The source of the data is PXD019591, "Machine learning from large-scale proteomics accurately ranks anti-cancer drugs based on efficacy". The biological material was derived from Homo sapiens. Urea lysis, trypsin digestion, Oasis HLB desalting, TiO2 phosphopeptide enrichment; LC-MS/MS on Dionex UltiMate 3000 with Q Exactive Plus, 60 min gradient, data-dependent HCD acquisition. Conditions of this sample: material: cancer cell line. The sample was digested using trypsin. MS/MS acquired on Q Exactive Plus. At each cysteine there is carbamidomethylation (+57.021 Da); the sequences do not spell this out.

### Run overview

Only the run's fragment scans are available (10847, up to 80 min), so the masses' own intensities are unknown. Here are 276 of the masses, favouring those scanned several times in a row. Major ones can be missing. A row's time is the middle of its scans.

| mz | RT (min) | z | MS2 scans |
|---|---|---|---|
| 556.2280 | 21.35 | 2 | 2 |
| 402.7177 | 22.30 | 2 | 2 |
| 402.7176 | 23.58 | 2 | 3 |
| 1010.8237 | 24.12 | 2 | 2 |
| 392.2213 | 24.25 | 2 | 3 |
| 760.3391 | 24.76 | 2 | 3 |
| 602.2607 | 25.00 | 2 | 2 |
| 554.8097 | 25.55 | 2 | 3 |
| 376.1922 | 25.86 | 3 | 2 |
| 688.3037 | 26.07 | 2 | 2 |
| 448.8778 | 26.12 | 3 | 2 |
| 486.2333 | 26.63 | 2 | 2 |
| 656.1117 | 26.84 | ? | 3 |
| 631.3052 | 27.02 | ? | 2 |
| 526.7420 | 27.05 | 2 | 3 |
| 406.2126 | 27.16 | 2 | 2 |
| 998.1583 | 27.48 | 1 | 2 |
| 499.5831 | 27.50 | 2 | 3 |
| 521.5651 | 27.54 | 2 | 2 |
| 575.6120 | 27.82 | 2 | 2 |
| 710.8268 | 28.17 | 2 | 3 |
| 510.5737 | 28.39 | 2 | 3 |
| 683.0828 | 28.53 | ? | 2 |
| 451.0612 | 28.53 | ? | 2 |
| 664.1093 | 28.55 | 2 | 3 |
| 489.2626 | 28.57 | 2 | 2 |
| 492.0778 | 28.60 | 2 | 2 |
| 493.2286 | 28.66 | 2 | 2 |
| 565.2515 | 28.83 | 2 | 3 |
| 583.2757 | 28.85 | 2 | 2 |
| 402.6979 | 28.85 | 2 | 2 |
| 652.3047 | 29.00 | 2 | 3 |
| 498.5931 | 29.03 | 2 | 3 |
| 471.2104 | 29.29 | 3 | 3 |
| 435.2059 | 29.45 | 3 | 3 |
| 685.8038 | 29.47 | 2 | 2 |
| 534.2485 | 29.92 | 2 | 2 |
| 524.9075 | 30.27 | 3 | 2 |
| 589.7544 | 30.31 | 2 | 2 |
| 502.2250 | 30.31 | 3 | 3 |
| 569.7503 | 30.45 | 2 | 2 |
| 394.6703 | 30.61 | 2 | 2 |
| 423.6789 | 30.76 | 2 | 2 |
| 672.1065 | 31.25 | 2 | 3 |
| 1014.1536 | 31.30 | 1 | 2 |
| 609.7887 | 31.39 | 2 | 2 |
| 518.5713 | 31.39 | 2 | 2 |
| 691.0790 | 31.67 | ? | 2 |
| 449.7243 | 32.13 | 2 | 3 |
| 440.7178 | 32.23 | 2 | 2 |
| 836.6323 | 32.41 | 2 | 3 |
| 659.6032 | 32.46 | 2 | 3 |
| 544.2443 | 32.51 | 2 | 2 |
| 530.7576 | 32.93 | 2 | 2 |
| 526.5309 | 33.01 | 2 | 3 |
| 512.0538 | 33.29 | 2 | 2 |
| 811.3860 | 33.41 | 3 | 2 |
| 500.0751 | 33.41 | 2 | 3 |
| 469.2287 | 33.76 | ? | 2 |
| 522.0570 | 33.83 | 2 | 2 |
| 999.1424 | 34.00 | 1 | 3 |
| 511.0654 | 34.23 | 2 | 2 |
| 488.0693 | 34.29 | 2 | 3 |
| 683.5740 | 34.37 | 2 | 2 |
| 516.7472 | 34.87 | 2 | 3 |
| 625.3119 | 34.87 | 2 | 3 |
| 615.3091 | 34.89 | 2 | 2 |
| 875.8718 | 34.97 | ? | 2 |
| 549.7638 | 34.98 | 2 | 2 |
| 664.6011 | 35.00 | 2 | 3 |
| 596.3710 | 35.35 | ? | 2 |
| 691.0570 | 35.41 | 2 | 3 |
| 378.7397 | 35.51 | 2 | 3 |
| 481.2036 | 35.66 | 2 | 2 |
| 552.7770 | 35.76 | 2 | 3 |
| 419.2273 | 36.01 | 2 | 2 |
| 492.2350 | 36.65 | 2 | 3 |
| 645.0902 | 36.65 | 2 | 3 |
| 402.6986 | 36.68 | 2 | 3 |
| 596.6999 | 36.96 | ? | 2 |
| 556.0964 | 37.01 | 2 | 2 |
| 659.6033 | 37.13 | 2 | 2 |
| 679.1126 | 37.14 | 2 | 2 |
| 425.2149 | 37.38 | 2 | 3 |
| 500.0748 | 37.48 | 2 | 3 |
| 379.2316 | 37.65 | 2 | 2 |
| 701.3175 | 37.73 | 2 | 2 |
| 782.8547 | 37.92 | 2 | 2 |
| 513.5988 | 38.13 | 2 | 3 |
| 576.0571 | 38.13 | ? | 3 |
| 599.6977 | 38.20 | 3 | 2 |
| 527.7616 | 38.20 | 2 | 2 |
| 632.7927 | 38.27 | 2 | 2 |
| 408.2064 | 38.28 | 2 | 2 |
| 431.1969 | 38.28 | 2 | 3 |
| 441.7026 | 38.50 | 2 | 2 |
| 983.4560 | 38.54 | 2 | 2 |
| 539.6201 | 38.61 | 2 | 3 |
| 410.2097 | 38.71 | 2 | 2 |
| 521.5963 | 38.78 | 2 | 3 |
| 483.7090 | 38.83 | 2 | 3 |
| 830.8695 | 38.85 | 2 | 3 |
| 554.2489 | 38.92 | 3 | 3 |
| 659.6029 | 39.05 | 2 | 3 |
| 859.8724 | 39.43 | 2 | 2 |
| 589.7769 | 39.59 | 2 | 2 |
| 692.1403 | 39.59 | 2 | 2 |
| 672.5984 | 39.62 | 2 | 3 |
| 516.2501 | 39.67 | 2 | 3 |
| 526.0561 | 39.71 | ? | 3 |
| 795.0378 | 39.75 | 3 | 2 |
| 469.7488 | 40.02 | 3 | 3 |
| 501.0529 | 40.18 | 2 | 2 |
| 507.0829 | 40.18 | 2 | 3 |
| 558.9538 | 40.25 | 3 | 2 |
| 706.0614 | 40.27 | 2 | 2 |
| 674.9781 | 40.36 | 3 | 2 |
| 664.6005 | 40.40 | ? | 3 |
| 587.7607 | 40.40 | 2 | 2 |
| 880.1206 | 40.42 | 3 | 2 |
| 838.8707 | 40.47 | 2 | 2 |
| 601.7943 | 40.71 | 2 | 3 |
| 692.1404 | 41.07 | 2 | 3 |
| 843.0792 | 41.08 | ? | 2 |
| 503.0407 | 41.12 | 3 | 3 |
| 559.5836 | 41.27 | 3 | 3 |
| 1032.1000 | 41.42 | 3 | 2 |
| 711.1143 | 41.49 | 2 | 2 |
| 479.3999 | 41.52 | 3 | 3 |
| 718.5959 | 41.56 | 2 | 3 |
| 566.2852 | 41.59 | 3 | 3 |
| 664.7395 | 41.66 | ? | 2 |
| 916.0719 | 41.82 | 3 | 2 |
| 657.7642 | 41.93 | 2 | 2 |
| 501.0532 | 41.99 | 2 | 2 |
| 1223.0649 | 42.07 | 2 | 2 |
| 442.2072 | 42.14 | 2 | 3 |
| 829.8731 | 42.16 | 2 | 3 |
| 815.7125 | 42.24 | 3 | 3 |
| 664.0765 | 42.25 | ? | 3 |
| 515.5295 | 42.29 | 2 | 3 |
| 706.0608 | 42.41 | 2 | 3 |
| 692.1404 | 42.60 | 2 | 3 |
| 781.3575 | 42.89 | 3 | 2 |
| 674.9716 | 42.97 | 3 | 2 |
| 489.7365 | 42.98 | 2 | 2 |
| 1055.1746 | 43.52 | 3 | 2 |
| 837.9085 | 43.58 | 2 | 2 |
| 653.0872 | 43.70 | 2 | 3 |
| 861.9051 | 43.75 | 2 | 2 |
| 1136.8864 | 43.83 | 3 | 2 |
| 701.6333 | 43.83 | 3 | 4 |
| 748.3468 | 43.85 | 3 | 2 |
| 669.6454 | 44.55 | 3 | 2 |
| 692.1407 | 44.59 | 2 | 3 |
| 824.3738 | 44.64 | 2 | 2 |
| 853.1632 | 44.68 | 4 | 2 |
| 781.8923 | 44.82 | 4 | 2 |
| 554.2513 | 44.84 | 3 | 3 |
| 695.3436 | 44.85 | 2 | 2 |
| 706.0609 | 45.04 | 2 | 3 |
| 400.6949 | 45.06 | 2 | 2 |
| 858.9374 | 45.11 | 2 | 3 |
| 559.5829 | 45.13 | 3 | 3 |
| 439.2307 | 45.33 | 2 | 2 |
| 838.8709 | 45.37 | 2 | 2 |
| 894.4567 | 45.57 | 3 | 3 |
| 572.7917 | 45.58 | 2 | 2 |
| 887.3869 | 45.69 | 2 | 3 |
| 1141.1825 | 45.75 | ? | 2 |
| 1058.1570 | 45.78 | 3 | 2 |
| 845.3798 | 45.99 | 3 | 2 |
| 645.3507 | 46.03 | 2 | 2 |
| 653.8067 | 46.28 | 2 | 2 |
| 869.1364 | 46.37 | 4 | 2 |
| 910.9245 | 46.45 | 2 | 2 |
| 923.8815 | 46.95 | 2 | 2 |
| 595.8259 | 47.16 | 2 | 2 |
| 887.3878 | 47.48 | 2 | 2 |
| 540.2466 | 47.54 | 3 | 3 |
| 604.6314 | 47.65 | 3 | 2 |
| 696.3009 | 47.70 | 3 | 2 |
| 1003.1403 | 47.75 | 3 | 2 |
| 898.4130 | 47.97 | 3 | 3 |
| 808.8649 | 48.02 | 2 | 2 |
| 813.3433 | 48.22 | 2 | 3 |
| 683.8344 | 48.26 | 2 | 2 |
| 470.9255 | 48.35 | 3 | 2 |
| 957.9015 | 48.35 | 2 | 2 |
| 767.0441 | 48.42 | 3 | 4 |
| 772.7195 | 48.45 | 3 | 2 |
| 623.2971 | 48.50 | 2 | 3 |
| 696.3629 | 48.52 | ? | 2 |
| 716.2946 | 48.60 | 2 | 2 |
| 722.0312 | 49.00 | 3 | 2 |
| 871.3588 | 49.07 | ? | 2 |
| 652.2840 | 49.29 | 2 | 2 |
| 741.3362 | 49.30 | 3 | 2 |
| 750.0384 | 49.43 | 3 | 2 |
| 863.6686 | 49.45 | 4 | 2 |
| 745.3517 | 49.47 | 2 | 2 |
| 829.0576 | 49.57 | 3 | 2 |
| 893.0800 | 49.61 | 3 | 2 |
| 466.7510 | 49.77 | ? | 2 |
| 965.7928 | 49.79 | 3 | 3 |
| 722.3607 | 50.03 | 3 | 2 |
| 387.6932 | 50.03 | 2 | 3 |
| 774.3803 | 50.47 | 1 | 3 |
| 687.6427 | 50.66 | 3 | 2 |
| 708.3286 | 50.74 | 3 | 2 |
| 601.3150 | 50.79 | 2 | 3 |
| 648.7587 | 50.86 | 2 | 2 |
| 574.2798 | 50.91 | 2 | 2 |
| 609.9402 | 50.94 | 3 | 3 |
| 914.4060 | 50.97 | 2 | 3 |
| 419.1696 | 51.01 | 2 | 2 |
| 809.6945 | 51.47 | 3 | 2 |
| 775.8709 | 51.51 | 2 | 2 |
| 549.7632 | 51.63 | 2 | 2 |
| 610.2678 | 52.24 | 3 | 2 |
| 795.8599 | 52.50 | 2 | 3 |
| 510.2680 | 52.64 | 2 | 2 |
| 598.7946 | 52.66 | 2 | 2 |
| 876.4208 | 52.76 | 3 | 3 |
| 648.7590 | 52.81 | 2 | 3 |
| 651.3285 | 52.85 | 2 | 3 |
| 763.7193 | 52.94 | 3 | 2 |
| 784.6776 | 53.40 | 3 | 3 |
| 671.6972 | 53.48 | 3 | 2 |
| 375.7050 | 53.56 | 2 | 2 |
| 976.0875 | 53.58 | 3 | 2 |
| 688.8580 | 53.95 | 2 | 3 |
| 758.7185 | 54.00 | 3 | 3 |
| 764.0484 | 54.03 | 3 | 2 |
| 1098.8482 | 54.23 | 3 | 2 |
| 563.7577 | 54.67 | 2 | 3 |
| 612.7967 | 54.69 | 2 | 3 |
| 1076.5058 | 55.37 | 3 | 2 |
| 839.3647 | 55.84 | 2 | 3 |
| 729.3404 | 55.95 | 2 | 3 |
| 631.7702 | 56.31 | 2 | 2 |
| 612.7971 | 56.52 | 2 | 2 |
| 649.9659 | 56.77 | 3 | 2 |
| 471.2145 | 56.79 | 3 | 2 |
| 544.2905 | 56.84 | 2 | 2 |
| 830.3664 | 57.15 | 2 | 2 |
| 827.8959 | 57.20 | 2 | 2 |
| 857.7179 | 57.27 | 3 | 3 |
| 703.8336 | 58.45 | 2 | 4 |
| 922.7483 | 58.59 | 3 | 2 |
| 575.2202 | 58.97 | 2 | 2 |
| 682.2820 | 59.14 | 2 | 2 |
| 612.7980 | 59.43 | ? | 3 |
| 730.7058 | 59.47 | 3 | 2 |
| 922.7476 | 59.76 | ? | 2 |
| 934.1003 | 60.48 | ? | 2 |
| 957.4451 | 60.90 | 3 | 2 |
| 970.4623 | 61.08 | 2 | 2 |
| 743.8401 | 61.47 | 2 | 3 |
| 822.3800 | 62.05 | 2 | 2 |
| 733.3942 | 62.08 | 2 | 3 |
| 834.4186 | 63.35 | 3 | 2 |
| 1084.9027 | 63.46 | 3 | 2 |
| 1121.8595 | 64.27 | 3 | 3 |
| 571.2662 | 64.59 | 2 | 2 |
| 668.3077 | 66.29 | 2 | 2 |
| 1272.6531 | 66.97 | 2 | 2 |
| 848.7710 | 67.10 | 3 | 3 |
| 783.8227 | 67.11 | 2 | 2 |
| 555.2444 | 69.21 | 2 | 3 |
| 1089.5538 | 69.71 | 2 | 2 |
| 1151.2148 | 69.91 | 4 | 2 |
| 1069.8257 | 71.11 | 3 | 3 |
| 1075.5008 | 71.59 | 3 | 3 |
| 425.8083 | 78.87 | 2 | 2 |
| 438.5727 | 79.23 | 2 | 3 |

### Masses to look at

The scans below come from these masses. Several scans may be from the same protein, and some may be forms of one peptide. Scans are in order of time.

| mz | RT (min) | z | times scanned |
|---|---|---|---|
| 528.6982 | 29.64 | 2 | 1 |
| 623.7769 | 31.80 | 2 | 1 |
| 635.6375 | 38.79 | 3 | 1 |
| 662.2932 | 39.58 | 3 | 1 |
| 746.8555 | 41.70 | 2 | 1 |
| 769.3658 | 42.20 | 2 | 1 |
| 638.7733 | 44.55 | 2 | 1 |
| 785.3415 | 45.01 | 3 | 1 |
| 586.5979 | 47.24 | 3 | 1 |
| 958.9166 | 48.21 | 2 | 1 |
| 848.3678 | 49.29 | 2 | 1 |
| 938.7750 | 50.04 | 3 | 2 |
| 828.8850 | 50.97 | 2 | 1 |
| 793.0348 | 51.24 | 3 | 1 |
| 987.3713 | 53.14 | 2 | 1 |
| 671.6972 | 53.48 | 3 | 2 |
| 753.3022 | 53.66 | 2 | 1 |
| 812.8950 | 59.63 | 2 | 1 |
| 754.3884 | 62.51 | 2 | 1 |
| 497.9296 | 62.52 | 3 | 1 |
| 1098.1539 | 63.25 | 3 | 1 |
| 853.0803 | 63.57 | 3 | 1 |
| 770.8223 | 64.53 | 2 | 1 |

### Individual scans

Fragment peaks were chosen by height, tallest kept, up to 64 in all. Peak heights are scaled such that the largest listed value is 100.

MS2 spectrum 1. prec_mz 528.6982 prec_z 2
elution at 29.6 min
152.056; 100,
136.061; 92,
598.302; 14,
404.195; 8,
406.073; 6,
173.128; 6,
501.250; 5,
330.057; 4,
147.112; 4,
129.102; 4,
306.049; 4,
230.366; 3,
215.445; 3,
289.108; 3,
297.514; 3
Match: SGM[Oxidation]S[Phospho]PPPCK [75%]; else S[Phospho]GM[Oxidation]SPPPCK [15%]
Ions assigned for the leading candidate:
| m/z | ion |
|---|---|
| 147.11 | y1 |
| 404.20 | y3 |
| 501.25 | y4 |
| 598.30 | y5 |
| 129.10 | y1-H2O |

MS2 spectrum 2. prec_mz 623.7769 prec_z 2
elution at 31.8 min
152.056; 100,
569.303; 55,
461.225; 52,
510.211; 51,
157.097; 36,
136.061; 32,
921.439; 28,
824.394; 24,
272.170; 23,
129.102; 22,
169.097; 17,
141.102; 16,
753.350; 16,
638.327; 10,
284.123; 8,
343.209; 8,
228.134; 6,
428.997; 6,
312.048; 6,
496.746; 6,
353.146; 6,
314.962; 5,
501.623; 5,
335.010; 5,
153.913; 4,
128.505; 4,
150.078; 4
Match: GVAPADS[Phospho]PEAPR [99%]
Ions assigned:
| m/z | ion |
|---|---|
| 272.17 | y2 |
| 343.21 | y3 |
| 569.30 | y5 |
| 510.21 | y9++ |
| 157.10 | b2 |
| 228.13 | b3 |
| 638.33 | y6-H3PO4 |
| 753.35 | y7-H3PO4 |
| 824.39 | y8-H3PO4 |
| 921.44 | y9-H3PO4 |
| 461.23 | y9-H3PO4++ |
| 496.75 | y10-H3PO4++ |
| 129.10 | a2 |
| 141.10 | int(AP-CO) |
| 169.10 | int(AP) |
| 284.12 | int(PAD) |

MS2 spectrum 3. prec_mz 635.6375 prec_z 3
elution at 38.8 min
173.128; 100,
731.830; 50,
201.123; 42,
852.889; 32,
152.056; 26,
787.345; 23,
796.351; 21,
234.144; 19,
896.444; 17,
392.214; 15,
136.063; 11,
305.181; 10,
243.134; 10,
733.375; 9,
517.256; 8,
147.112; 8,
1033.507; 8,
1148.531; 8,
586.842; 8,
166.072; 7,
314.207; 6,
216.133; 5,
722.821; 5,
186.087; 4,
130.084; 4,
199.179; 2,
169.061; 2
Match: SLLEGQEDHYNNLSASK [99%]
Ions assigned:
| m/z | ion |
|---|---|
| 147.11 | y1 |
| 234.14 | y2 |
| 305.18 | y3 |
| 392.21 | y4 |
| 733.38 | y7 |
| 896.44 | y8 |
| 1033.51 | y9 |
| 517.26 | y9++ |
| 1148.53 | y10 |
| 731.83 | y13++ |
| 796.35 | y14++ |
| 852.89 | y15++ |
| 201.12 | b2 |
| 314.21 | b3 |
| 130.08 | y1-NH3 |
| 216.13 | y2-H2O |
| 722.82 | y13-H2O++ |
| 787.35 | y14-H2O++ |
| 173.13 | a2 |
| 186.09 | int(GQ) |
| 243.13 | int(LE) |

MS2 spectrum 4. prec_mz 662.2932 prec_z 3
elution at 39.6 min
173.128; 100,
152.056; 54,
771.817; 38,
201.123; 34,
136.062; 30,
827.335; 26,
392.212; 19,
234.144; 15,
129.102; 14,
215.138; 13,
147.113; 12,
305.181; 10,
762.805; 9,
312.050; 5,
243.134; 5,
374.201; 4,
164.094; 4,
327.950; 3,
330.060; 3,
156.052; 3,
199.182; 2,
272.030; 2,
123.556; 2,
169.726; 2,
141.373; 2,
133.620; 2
Against scan 3, the neutral mass is about 79.97 Da heavier. Recurring here: that scan's b2, y1, y2, y3 and y4. Moved by the same mass, divided by the ion's charge: scan 3's y13++ to 771.82.
Match: SLLEGQEDHY[Phospho]NNLSASK [65%]; else SLLEGQEDHYNNLS[Phospho]ASK [25%]
Ions assigned for the leading candidate:
| m/z | ion |
|---|---|
| 147.11 | y1 |
| 234.14 | y2 |
| 305.18 | y3 |
| 392.21 | y4 |
| 771.82 | y13++ |
| 201.12 | b2 |
| 129.10 | y1-H2O |
| 374.20 | y4-H2O |
| 762.81 | y13-H2O++ |
| 827.34 | y14-H2O++ |
| 173.13 | a2 |
| 215.14 | int(LE-CO) |
| 243.13 | int(LE) |

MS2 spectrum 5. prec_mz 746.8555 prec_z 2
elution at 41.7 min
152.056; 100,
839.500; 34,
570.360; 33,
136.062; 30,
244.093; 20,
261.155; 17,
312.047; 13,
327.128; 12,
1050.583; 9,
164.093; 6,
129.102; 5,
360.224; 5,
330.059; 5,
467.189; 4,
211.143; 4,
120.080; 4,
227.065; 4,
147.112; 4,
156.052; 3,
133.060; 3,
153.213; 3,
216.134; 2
Match: DQTAS[Phospho]APATPLVNK [90%]; else DQT[Phospho]ASAPATPLVNK [10%]
Ions assigned for the leading candidate:
| m/z | ion |
|---|---|
| 147.11 | y1 |
| 261.16 | y2 |
| 360.22 | y3 |
| 570.36 | y5 |
| 839.50 | y8 |
| 244.09 | b2 |
| 129.10 | y1-H2O |
| 1050.58 | y11-H3PO4 |
| 227.07 | b2-NH3 |
| 327.13 | b3-H2O |
| 211.14 | int(PL) |

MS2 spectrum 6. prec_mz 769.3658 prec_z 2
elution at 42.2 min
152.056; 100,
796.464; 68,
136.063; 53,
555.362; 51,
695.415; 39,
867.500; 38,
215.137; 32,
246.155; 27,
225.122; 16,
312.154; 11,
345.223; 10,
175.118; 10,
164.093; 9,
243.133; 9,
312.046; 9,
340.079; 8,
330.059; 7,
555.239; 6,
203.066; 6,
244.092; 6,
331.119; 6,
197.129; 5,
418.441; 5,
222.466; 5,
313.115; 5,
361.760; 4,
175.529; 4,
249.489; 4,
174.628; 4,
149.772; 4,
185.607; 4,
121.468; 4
Match: ELSDQATAS[Phospho]PIVAR [98%]
Ions assigned:
| m/z | ion |
|---|---|
| 175.12 | y1 |
| 246.16 | y2 |
| 345.22 | y3 |
| 555.36 | y5 |
| 243.13 | b2 |
| 695.42 | y7-H3PO4 |
| 796.46 | y8-H3PO4 |
| 867.50 | y9-H3PO4 |
| 225.12 | b2-H2O |
| 312.15 | b3-H2O |
| 555.24 | b5-H2O |
| 215.14 | a2 |
| 203.07 | int(SD) |
| 244.09 | int(DQ) |

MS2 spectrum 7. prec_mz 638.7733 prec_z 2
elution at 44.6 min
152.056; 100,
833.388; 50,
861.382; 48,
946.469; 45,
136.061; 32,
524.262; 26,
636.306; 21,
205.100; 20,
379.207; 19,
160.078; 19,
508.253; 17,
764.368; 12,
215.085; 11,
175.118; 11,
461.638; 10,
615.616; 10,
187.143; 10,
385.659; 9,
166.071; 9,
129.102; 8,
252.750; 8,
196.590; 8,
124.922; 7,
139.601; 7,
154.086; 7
Match: MTIS[Phospho]QQEFGR [99%]
Ions assigned:
| m/z | ion |
|---|---|
| 175.12 | y1 |
| 379.21 | y3 |
| 508.25 | y4 |
| 636.31 | y5 |
| 764.37 | y6 |
| 833.39 | y7-H3PO4 |
| 946.47 | y8-H3PO4 |
| 524.26 | y9-H3PO4++ |
| 215.09 | b2-H2O |
| 205.10 | a2 |

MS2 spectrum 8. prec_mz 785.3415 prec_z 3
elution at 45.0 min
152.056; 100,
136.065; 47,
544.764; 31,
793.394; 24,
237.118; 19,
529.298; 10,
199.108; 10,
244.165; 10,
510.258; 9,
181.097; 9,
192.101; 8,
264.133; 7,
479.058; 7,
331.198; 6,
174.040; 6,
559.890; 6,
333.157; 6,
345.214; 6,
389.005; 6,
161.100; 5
Match: YTPTSPSYSPSS[Phospho]PEYTPTSPK [35%]; else YTPTSPSYSPSSPEYT[Phospho]PTSPK [25%]; else YTPTSPSYS[Phospho]PSSPEYTPTSPK [5%]; else YTPTS[Phospho]PSYSPSSPEYTPTSPK [5%]
Ions assigned for the leading candidate:
| m/z | ion |
|---|---|
| 244.17 | y2 |
| 331.20 | y3 |
| 529.30 | y5 |
| 510.26 | y9++ |
| 544.76 | y10-H3PO4++ |

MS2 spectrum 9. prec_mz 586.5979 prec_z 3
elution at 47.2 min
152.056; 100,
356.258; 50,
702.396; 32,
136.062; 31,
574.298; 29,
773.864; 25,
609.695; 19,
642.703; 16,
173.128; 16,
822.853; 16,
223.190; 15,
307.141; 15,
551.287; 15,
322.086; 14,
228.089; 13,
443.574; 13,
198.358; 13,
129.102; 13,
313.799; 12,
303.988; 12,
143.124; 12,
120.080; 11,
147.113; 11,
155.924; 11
Match: LSDDFDS[Phospho]PVKGPLCK [80%]; else LS[Phospho]DDFDSPVKGPLCK [10%]
Ions assigned for the leading candidate:
| m/z | ion |
|---|---|
| 147.11 | y1 |
| 307.14 | y2 |
| 574.30 | y5 |
| 702.40 | y6 |
| 822.85 | y14++ |
| 129.10 | y1-H2O |
| 773.86 | y14-H3PO4++ |
| 173.13 | a2 |
| 120.08 | Imm-F |

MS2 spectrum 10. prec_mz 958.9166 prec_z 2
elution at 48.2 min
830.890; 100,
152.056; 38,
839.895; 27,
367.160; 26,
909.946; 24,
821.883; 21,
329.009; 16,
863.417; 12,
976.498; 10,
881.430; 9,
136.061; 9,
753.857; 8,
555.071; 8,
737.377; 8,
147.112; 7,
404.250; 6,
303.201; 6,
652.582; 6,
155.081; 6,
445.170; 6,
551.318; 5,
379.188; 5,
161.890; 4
Match: GTPGPDSSGSLGS[Phospho]GEFTGVK [35%]; else GTPGPDSSGS[Phospho]LGSGEFTGVK [30%]; else GTPGPDSS[Phospho]GSLGSGEFTGVK [15%]; else GTPGPDS[Phospho]SGSLGSGEFTGVK [15%]
Ions assigned for the leading candidate:
| m/z | ion |
|---|---|
| 147.11 | y1 |
| 303.20 | y3 |
| 404.25 | y4 |
| 551.32 | y5 |
| 737.38 | y7 |
| 863.42 | y9-H3PO4 |
| 976.50 | y10-H3PO4 |
| 753.86 | y16-H3PO4++ |
| 830.89 | y18-H3PO4++ |
| 881.43 | y19-H3PO4++ |
| 155.08 | int(PG) |
| 367.16 | int(PGPD) |

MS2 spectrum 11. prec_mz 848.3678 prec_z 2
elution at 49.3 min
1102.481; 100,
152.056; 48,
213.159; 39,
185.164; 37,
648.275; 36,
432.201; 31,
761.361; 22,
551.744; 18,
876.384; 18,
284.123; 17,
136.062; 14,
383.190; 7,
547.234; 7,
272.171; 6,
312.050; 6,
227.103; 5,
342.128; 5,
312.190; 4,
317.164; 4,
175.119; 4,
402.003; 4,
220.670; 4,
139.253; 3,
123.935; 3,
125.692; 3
Match: IVVS[Phospho]DPEDITDCPR [99%]
Ions assigned:
| m/z | ion |
|---|---|
| 175.12 | y1 |
| 272.17 | y2 |
| 432.20 | y3 |
| 547.23 | y4 |
| 648.28 | y5 |
| 761.36 | y6 |
| 876.38 | y7 |
| 1102.48 | y9 |
| 551.74 | y9++ |
| 213.16 | b2 |
| 185.16 | a2 |
| 227.10 | int(PE) |
| 342.13 | int(DPE) |

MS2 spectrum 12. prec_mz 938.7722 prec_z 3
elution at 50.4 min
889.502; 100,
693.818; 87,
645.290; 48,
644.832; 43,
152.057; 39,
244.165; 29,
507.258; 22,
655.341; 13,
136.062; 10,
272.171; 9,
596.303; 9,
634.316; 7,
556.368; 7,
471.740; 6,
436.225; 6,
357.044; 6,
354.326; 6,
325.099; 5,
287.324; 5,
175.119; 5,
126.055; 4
Match: LLSM[Oxidation]PGAQGAAAAGSEPPPATTS[Phospho]PEGQPK [45%]; else LLSM[Oxidation]PGAQGAAAAGSEPPPATT[Phospho]SPEGQPK [10%]; else LLSM[Oxidation]PGAQGAAAAGSEPPPAT[Phospho]TSPEGQPK [5%]
Ions assigned for the leading candidate:
| m/z | ion |
|---|---|
| 244.17 | y2 |
| 655.34 | y6 |
| 645.29 | y12++ |
| 693.82 | y13++ |
| 596.30 | y12-H3PO4++ |
| 644.83 | y13-H3PO4++ |

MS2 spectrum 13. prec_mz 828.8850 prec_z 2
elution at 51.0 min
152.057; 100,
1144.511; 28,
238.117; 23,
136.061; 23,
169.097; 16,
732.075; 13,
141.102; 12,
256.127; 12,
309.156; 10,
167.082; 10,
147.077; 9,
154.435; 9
Match: APSASVDSSLY[Phospho]NLPR [30%]; else APSASVDSS[Phospho]LYNLPR [15%]; else APSASVDS[Phospho]SLYNLPR [10%]
Ions assigned for the leading candidate:
| m/z | ion |
|---|---|
| 1144.51 | y9 |
| 169.10 | b2 |
| 256.13 | b3 |
| 238.12 | b3-H2O |
| 309.16 | b4-H2O |
| 141.10 | a2 |

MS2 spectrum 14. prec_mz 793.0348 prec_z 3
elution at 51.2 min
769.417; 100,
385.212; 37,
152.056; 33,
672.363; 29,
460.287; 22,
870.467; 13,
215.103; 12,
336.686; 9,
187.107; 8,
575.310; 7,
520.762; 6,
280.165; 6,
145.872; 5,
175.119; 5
Match: DVATS[Phospho]PISPTENNTTPPDALTR [40%]; else DVATSPIS[Phospho]PTENNTTPPDALTR [35%]; else DVAT[Phospho]SPISPTENNTTPPDALTR [5%]
Ions assigned for the leading candidate:
| m/z | ion |
|---|---|
| 175.12 | y1 |
| 460.29 | y4 |
| 575.31 | y5 |
| 672.36 | y6 |
| 336.69 | y6++ |
| 769.42 | y7 |
| 385.21 | y7++ |
| 870.47 | y8 |
| 215.10 | b2 |
| 187.11 | a2 |

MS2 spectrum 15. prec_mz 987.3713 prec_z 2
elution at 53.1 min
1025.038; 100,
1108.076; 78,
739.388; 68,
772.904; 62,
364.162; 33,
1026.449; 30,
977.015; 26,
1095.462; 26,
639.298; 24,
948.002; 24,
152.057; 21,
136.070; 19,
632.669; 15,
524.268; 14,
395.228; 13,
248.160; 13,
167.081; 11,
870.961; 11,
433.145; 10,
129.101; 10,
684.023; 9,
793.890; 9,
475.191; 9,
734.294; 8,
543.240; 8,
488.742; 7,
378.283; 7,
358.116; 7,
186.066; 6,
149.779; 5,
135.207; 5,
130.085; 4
Match: GGGGYTCQS[Phospho]GSGWDEFTK [80%]
Ions assigned:
| m/z | ion |
|---|---|
| 248.16 | y2 |
| 395.23 | y3 |
| 524.27 | y4 |
| 639.30 | y5 |
| 1026.45 | y9 |
| 129.10 | y1-H2O |
| 130.09 | y1-NH3 |
| 1095.46 | y10-H3PO4 |
| 475.19 | b6-H2O |

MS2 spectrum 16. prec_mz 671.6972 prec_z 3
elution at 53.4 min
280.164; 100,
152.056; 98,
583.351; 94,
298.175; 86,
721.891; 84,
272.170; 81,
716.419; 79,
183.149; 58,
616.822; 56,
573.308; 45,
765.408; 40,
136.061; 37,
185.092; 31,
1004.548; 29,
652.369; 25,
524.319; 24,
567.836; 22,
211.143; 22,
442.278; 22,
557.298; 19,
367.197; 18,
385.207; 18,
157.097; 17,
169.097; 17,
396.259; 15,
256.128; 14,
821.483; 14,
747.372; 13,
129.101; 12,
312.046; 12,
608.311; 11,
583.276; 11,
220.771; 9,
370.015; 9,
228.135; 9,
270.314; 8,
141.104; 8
Match: VSSPLSPLSPGIKS[Phospho]PTIPR [90%]
Ions assigned:
| m/z | ion |
|---|---|
| 272.17 | y2 |
| 583.35 | y5 |
| 573.31 | y10++ |
| 616.82 | y11++ |
| 721.89 | y13++ |
| 765.41 | y14++ |
| 652.37 | y6-H3PO4 |
| 524.32 | y10-H3PO4++ |
| 567.84 | y11-H3PO4++ |
| 608.31 | y11-NH3++ |
| 716.42 | y14-H3PO4++ |
| 821.48 | y16-H3PO4++ |
| 169.10 | b2-H2O |
| 256.13 | b3-H2O |
| 1004.55 | b11-H2O |
| 157.10 | int(SP-CO) |
| 183.15 | int(PL-CO) |
| 185.09 | int(SP) |
| 211.14 | int(PL) |
| 280.16 | int(SPL-H2O) |
| 298.18 | int(SPL) |
| 385.21 | int(SSPL) |
| 396.26 | int(PGIK) |

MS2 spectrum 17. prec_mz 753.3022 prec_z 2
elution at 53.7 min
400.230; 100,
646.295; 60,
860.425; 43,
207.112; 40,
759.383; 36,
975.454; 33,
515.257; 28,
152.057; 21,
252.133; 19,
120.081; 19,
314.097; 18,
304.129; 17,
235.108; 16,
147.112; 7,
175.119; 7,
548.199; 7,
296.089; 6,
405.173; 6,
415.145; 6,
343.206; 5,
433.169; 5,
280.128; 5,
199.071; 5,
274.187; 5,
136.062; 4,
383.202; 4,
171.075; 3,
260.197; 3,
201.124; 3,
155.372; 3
Match: SFS[Phospho]EDTLMDGPAR [98%]
Ions assigned:
| m/z | ion |
|---|---|
| 175.12 | y1 |
| 343.21 | y3 |
| 400.23 | y4 |
| 515.26 | y5 |
| 646.30 | y6 |
| 759.38 | y7 |
| 860.43 | y8 |
| 975.45 | y9 |
| 235.11 | b2 |
| 383.20 | y4-NH3 |
| 304.13 | b3-H3PO4 |
| 433.17 | b4-H3PO4 |
| 548.20 | b5-H3PO4 |
| 207.11 | a2 |
| 120.08 | Imm-F |

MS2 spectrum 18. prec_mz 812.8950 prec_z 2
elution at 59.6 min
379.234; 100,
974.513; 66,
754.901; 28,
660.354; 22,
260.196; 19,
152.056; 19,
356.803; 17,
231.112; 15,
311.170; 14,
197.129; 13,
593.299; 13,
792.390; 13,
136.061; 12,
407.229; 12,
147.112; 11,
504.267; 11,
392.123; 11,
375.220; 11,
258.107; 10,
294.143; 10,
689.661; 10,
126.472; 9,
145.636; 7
Match: QLS[Phospho]LEGSGLGVEDLK [98%]
Ions assigned:
| m/z | ion |
|---|---|
| 147.11 | y1 |
| 260.20 | y2 |
| 375.22 | y3 |
| 504.27 | y4 |
| 660.35 | y6 |
| 974.51 | y10 |
| 311.17 | b3-H3PO4 |
| 392.12 | b3-NH3 |

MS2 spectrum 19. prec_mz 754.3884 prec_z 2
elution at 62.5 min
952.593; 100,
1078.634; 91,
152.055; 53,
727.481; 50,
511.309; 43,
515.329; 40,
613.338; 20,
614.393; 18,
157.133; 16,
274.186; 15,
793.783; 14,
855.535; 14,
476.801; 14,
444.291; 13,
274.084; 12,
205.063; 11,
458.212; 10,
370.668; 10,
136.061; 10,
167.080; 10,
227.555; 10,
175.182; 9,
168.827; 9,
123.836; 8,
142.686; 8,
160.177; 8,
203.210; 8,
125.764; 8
Match: ALM[Oxidation]GS[Phospho]PQLVAAVVR [99%]
Ions assigned:
| m/z | ion |
|---|---|
| 274.19 | y2 |
| 444.29 | y4 |
| 515.33 | y5 |
| 614.39 | y6 |
| 727.48 | y7 |
| 855.54 | y8 |
| 952.59 | y9 |
| 476.80 | y9++ |
| 511.31 | y10-H3PO4++ |
| 1078.63 | y11-H3PO4 |
| 613.34 | y12-H3PO4++ |
| 458.21 | b5-H3PO4 |
| 157.13 | a2 |
| 205.06 | int(M[Oxidation]G) |

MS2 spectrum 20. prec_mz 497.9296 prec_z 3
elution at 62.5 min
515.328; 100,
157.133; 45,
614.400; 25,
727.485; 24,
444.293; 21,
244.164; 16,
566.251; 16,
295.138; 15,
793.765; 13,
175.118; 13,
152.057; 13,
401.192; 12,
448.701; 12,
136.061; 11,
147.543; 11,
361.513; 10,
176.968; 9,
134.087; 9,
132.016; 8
Against scan 19, the neutral mass is about 16.00 Da lighter. Shared peaks include scan 19's y4, y5, y6 and y7.
Match: ALMGS[Phospho]PQLVAAVVR [90%]
Ions assigned:
| m/z | ion |
|---|---|
| 175.12 | y1 |
| 444.29 | y4 |
| 515.33 | y5 |
| 614.40 | y6 |
| 727.49 | y7 |
| 157.13 | a2 |

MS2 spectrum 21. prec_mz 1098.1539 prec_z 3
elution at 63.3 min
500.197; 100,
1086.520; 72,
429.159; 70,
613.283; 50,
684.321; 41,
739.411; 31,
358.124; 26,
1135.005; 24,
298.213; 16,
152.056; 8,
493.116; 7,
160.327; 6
Match: [Acetyl]-ADEAALALQPGGS[Phospho]PSAAGADREAASS[Phospho]PAGEPLR [25%]; else [Acetyl]-ADEAALALQPGGSPSAAGADREAAS[Phospho]S[Phospho]PAGEPLR [15%]; else [Acetyl]-ADEAALALQPGGSPS[Phospho]AAGADREAASS[Phospho]PAGEPLR [5%]; else [Acetyl]-ADEAALALQPGGS[Phospho]PSAAGADREAAS[Phospho]SPAGEPLR [5%]
Ions assigned for the leading candidate:
| m/z | ion |
|---|---|
| 739.41 | y7 |
| 358.12 | b3 |
| 429.16 | b4 |
| 500.20 | b5 |
| 613.28 | b6 |
| 684.32 | b7 |
| 298.21 | int(LAL) |

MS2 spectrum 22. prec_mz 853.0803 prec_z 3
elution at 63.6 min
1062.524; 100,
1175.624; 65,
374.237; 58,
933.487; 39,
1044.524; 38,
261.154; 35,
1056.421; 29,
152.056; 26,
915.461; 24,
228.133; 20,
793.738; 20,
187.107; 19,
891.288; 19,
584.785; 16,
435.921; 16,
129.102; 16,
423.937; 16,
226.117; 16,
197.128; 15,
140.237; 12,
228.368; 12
Match: LT[Phospho]QTSSTEQLNVLETETEVLNK [40%]; else LTQTS[Phospho]STEQLNVLETETEVLNK [15%]; else LTQTSS[Phospho]TEQLNVLETETEVLNK [15%]; else LTQTSST[Phospho]EQLNVLETETEVLNK [10%]
Ions assigned for the leading candidate:
| m/z | ion |
|---|---|
| 261.15 | y2 |
| 374.24 | y3 |
| 933.49 | y8 |
| 1062.52 | y9 |
| 1175.62 | y10 |
| 1056.42 | b9 |
| 129.10 | y1-H2O |
| 915.46 | y8-H2O |
| 1044.52 | y9-H2O |
| 197.13 | b2-H3PO4 |
| 228.13 | int(LN) |

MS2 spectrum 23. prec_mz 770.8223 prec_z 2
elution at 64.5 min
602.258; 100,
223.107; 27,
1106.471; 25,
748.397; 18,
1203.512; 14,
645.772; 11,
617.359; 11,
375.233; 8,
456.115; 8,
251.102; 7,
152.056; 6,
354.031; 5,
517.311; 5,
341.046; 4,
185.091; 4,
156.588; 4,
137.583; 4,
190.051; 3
Match: SYSPY[Phospho]DMLESIR [99%]
Ions assigned:
| m/z | ion |
|---|---|
| 375.23 | y3 |
| 617.36 | y5 |
| 748.40 | y6 |
| 1203.51 | y9 |
| 602.26 | y9++ |
| 645.77 | y10++ |
| 251.10 | b2 |
| 223.11 | a2 |
| 185.09 | int(SP) |
| 456.12 | int(PY[Phospho]D) |

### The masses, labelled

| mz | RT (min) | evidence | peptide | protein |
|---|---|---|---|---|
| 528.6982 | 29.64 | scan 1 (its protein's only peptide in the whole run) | SGM[Oxidation]S[Phospho]PPPCK (site uncertain) | ESRP2 (rests on one peptide) |
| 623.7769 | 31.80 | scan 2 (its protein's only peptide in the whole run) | GVAPADS[Phospho]PEAPR | ANKIB1 (rests on one peptide) |
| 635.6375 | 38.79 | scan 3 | SLLEGQEDHYNNLSASK | KRT19 (or a close relative) |
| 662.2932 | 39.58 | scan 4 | SLLEGQEDHY[Phospho]NNLSASK (site uncertain) | KRT19 (or a close relative) |
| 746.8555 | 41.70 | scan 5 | DQTAS[Phospho]APATPLVNK (site uncertain) | COBLL1 |
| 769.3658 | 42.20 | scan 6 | ELSDQATAS[Phospho]PIVAR | WDR44 |
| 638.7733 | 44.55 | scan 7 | MTIS[Phospho]QQEFGR | PSMD4 |
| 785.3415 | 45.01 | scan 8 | YTPTSPSYSPSS[Phospho]PEYTPTSPK (only a guess) | POLR2A, if the peptide is right |
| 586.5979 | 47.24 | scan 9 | LSDDFDS[Phospho]PVKGPLCK (site uncertain) | RSF1 |
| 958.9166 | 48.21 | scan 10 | GTPGPDSSGSLGS[Phospho]GEFTGVK (site uncertain) | EPS15L1 |
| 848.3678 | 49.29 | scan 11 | IVVS[Phospho]DPEDITDCPR | PKN2 |
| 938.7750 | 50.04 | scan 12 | LLSM[Oxidation]PGAQGAAAAGSEPPPATTS[Phospho]PEGQPK (only a guess) | EHMT2, if the peptide is right |
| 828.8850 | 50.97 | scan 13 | APSASVDSSLY[Phospho]NLPR (only a guess) | GAB1 (or a close relative), if the peptide is right |
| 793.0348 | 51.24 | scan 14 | DVATS[Phospho]PISPTENNTTPPDALTR (only a guess) | PAK1, if the peptide is right |
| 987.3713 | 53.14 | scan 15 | GGGGYTCQS[Phospho]GSGWDEFTK (uncertain) | DSP, if the peptide is right |
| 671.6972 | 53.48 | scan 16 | VSSPLSPLSPGIKS[Phospho]PTIPR | CTTNBP2NL |
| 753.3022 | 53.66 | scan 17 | SFS[Phospho]EDTLMDGPAR | SH2D3A |
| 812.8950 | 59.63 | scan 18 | QLS[Phospho]LEGSGLGVEDLK | SYNRG |
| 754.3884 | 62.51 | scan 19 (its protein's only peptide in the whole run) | ALM[Oxidation]GS[Phospho]PQLVAAVVR | JUP (rests on one peptide) |
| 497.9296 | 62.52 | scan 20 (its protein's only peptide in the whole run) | ALMGS[Phospho]PQLVAAVVR | JUP (rests on one peptide) |
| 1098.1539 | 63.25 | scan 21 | [Acetyl]-ADEAALALQPGGS[Phospho]PSAAGADREAASS[Phospho]PAGEPLR (only a guess) | SIRT1, if the peptide is right |
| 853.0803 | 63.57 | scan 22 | LT[Phospho]QTSSTEQLNVLETETEVLNK (only a guess) | WDR44, if the peptide is right |
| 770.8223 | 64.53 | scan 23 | SYSPY[Phospho]DMLESIR | ANXA2 (or a close relative) |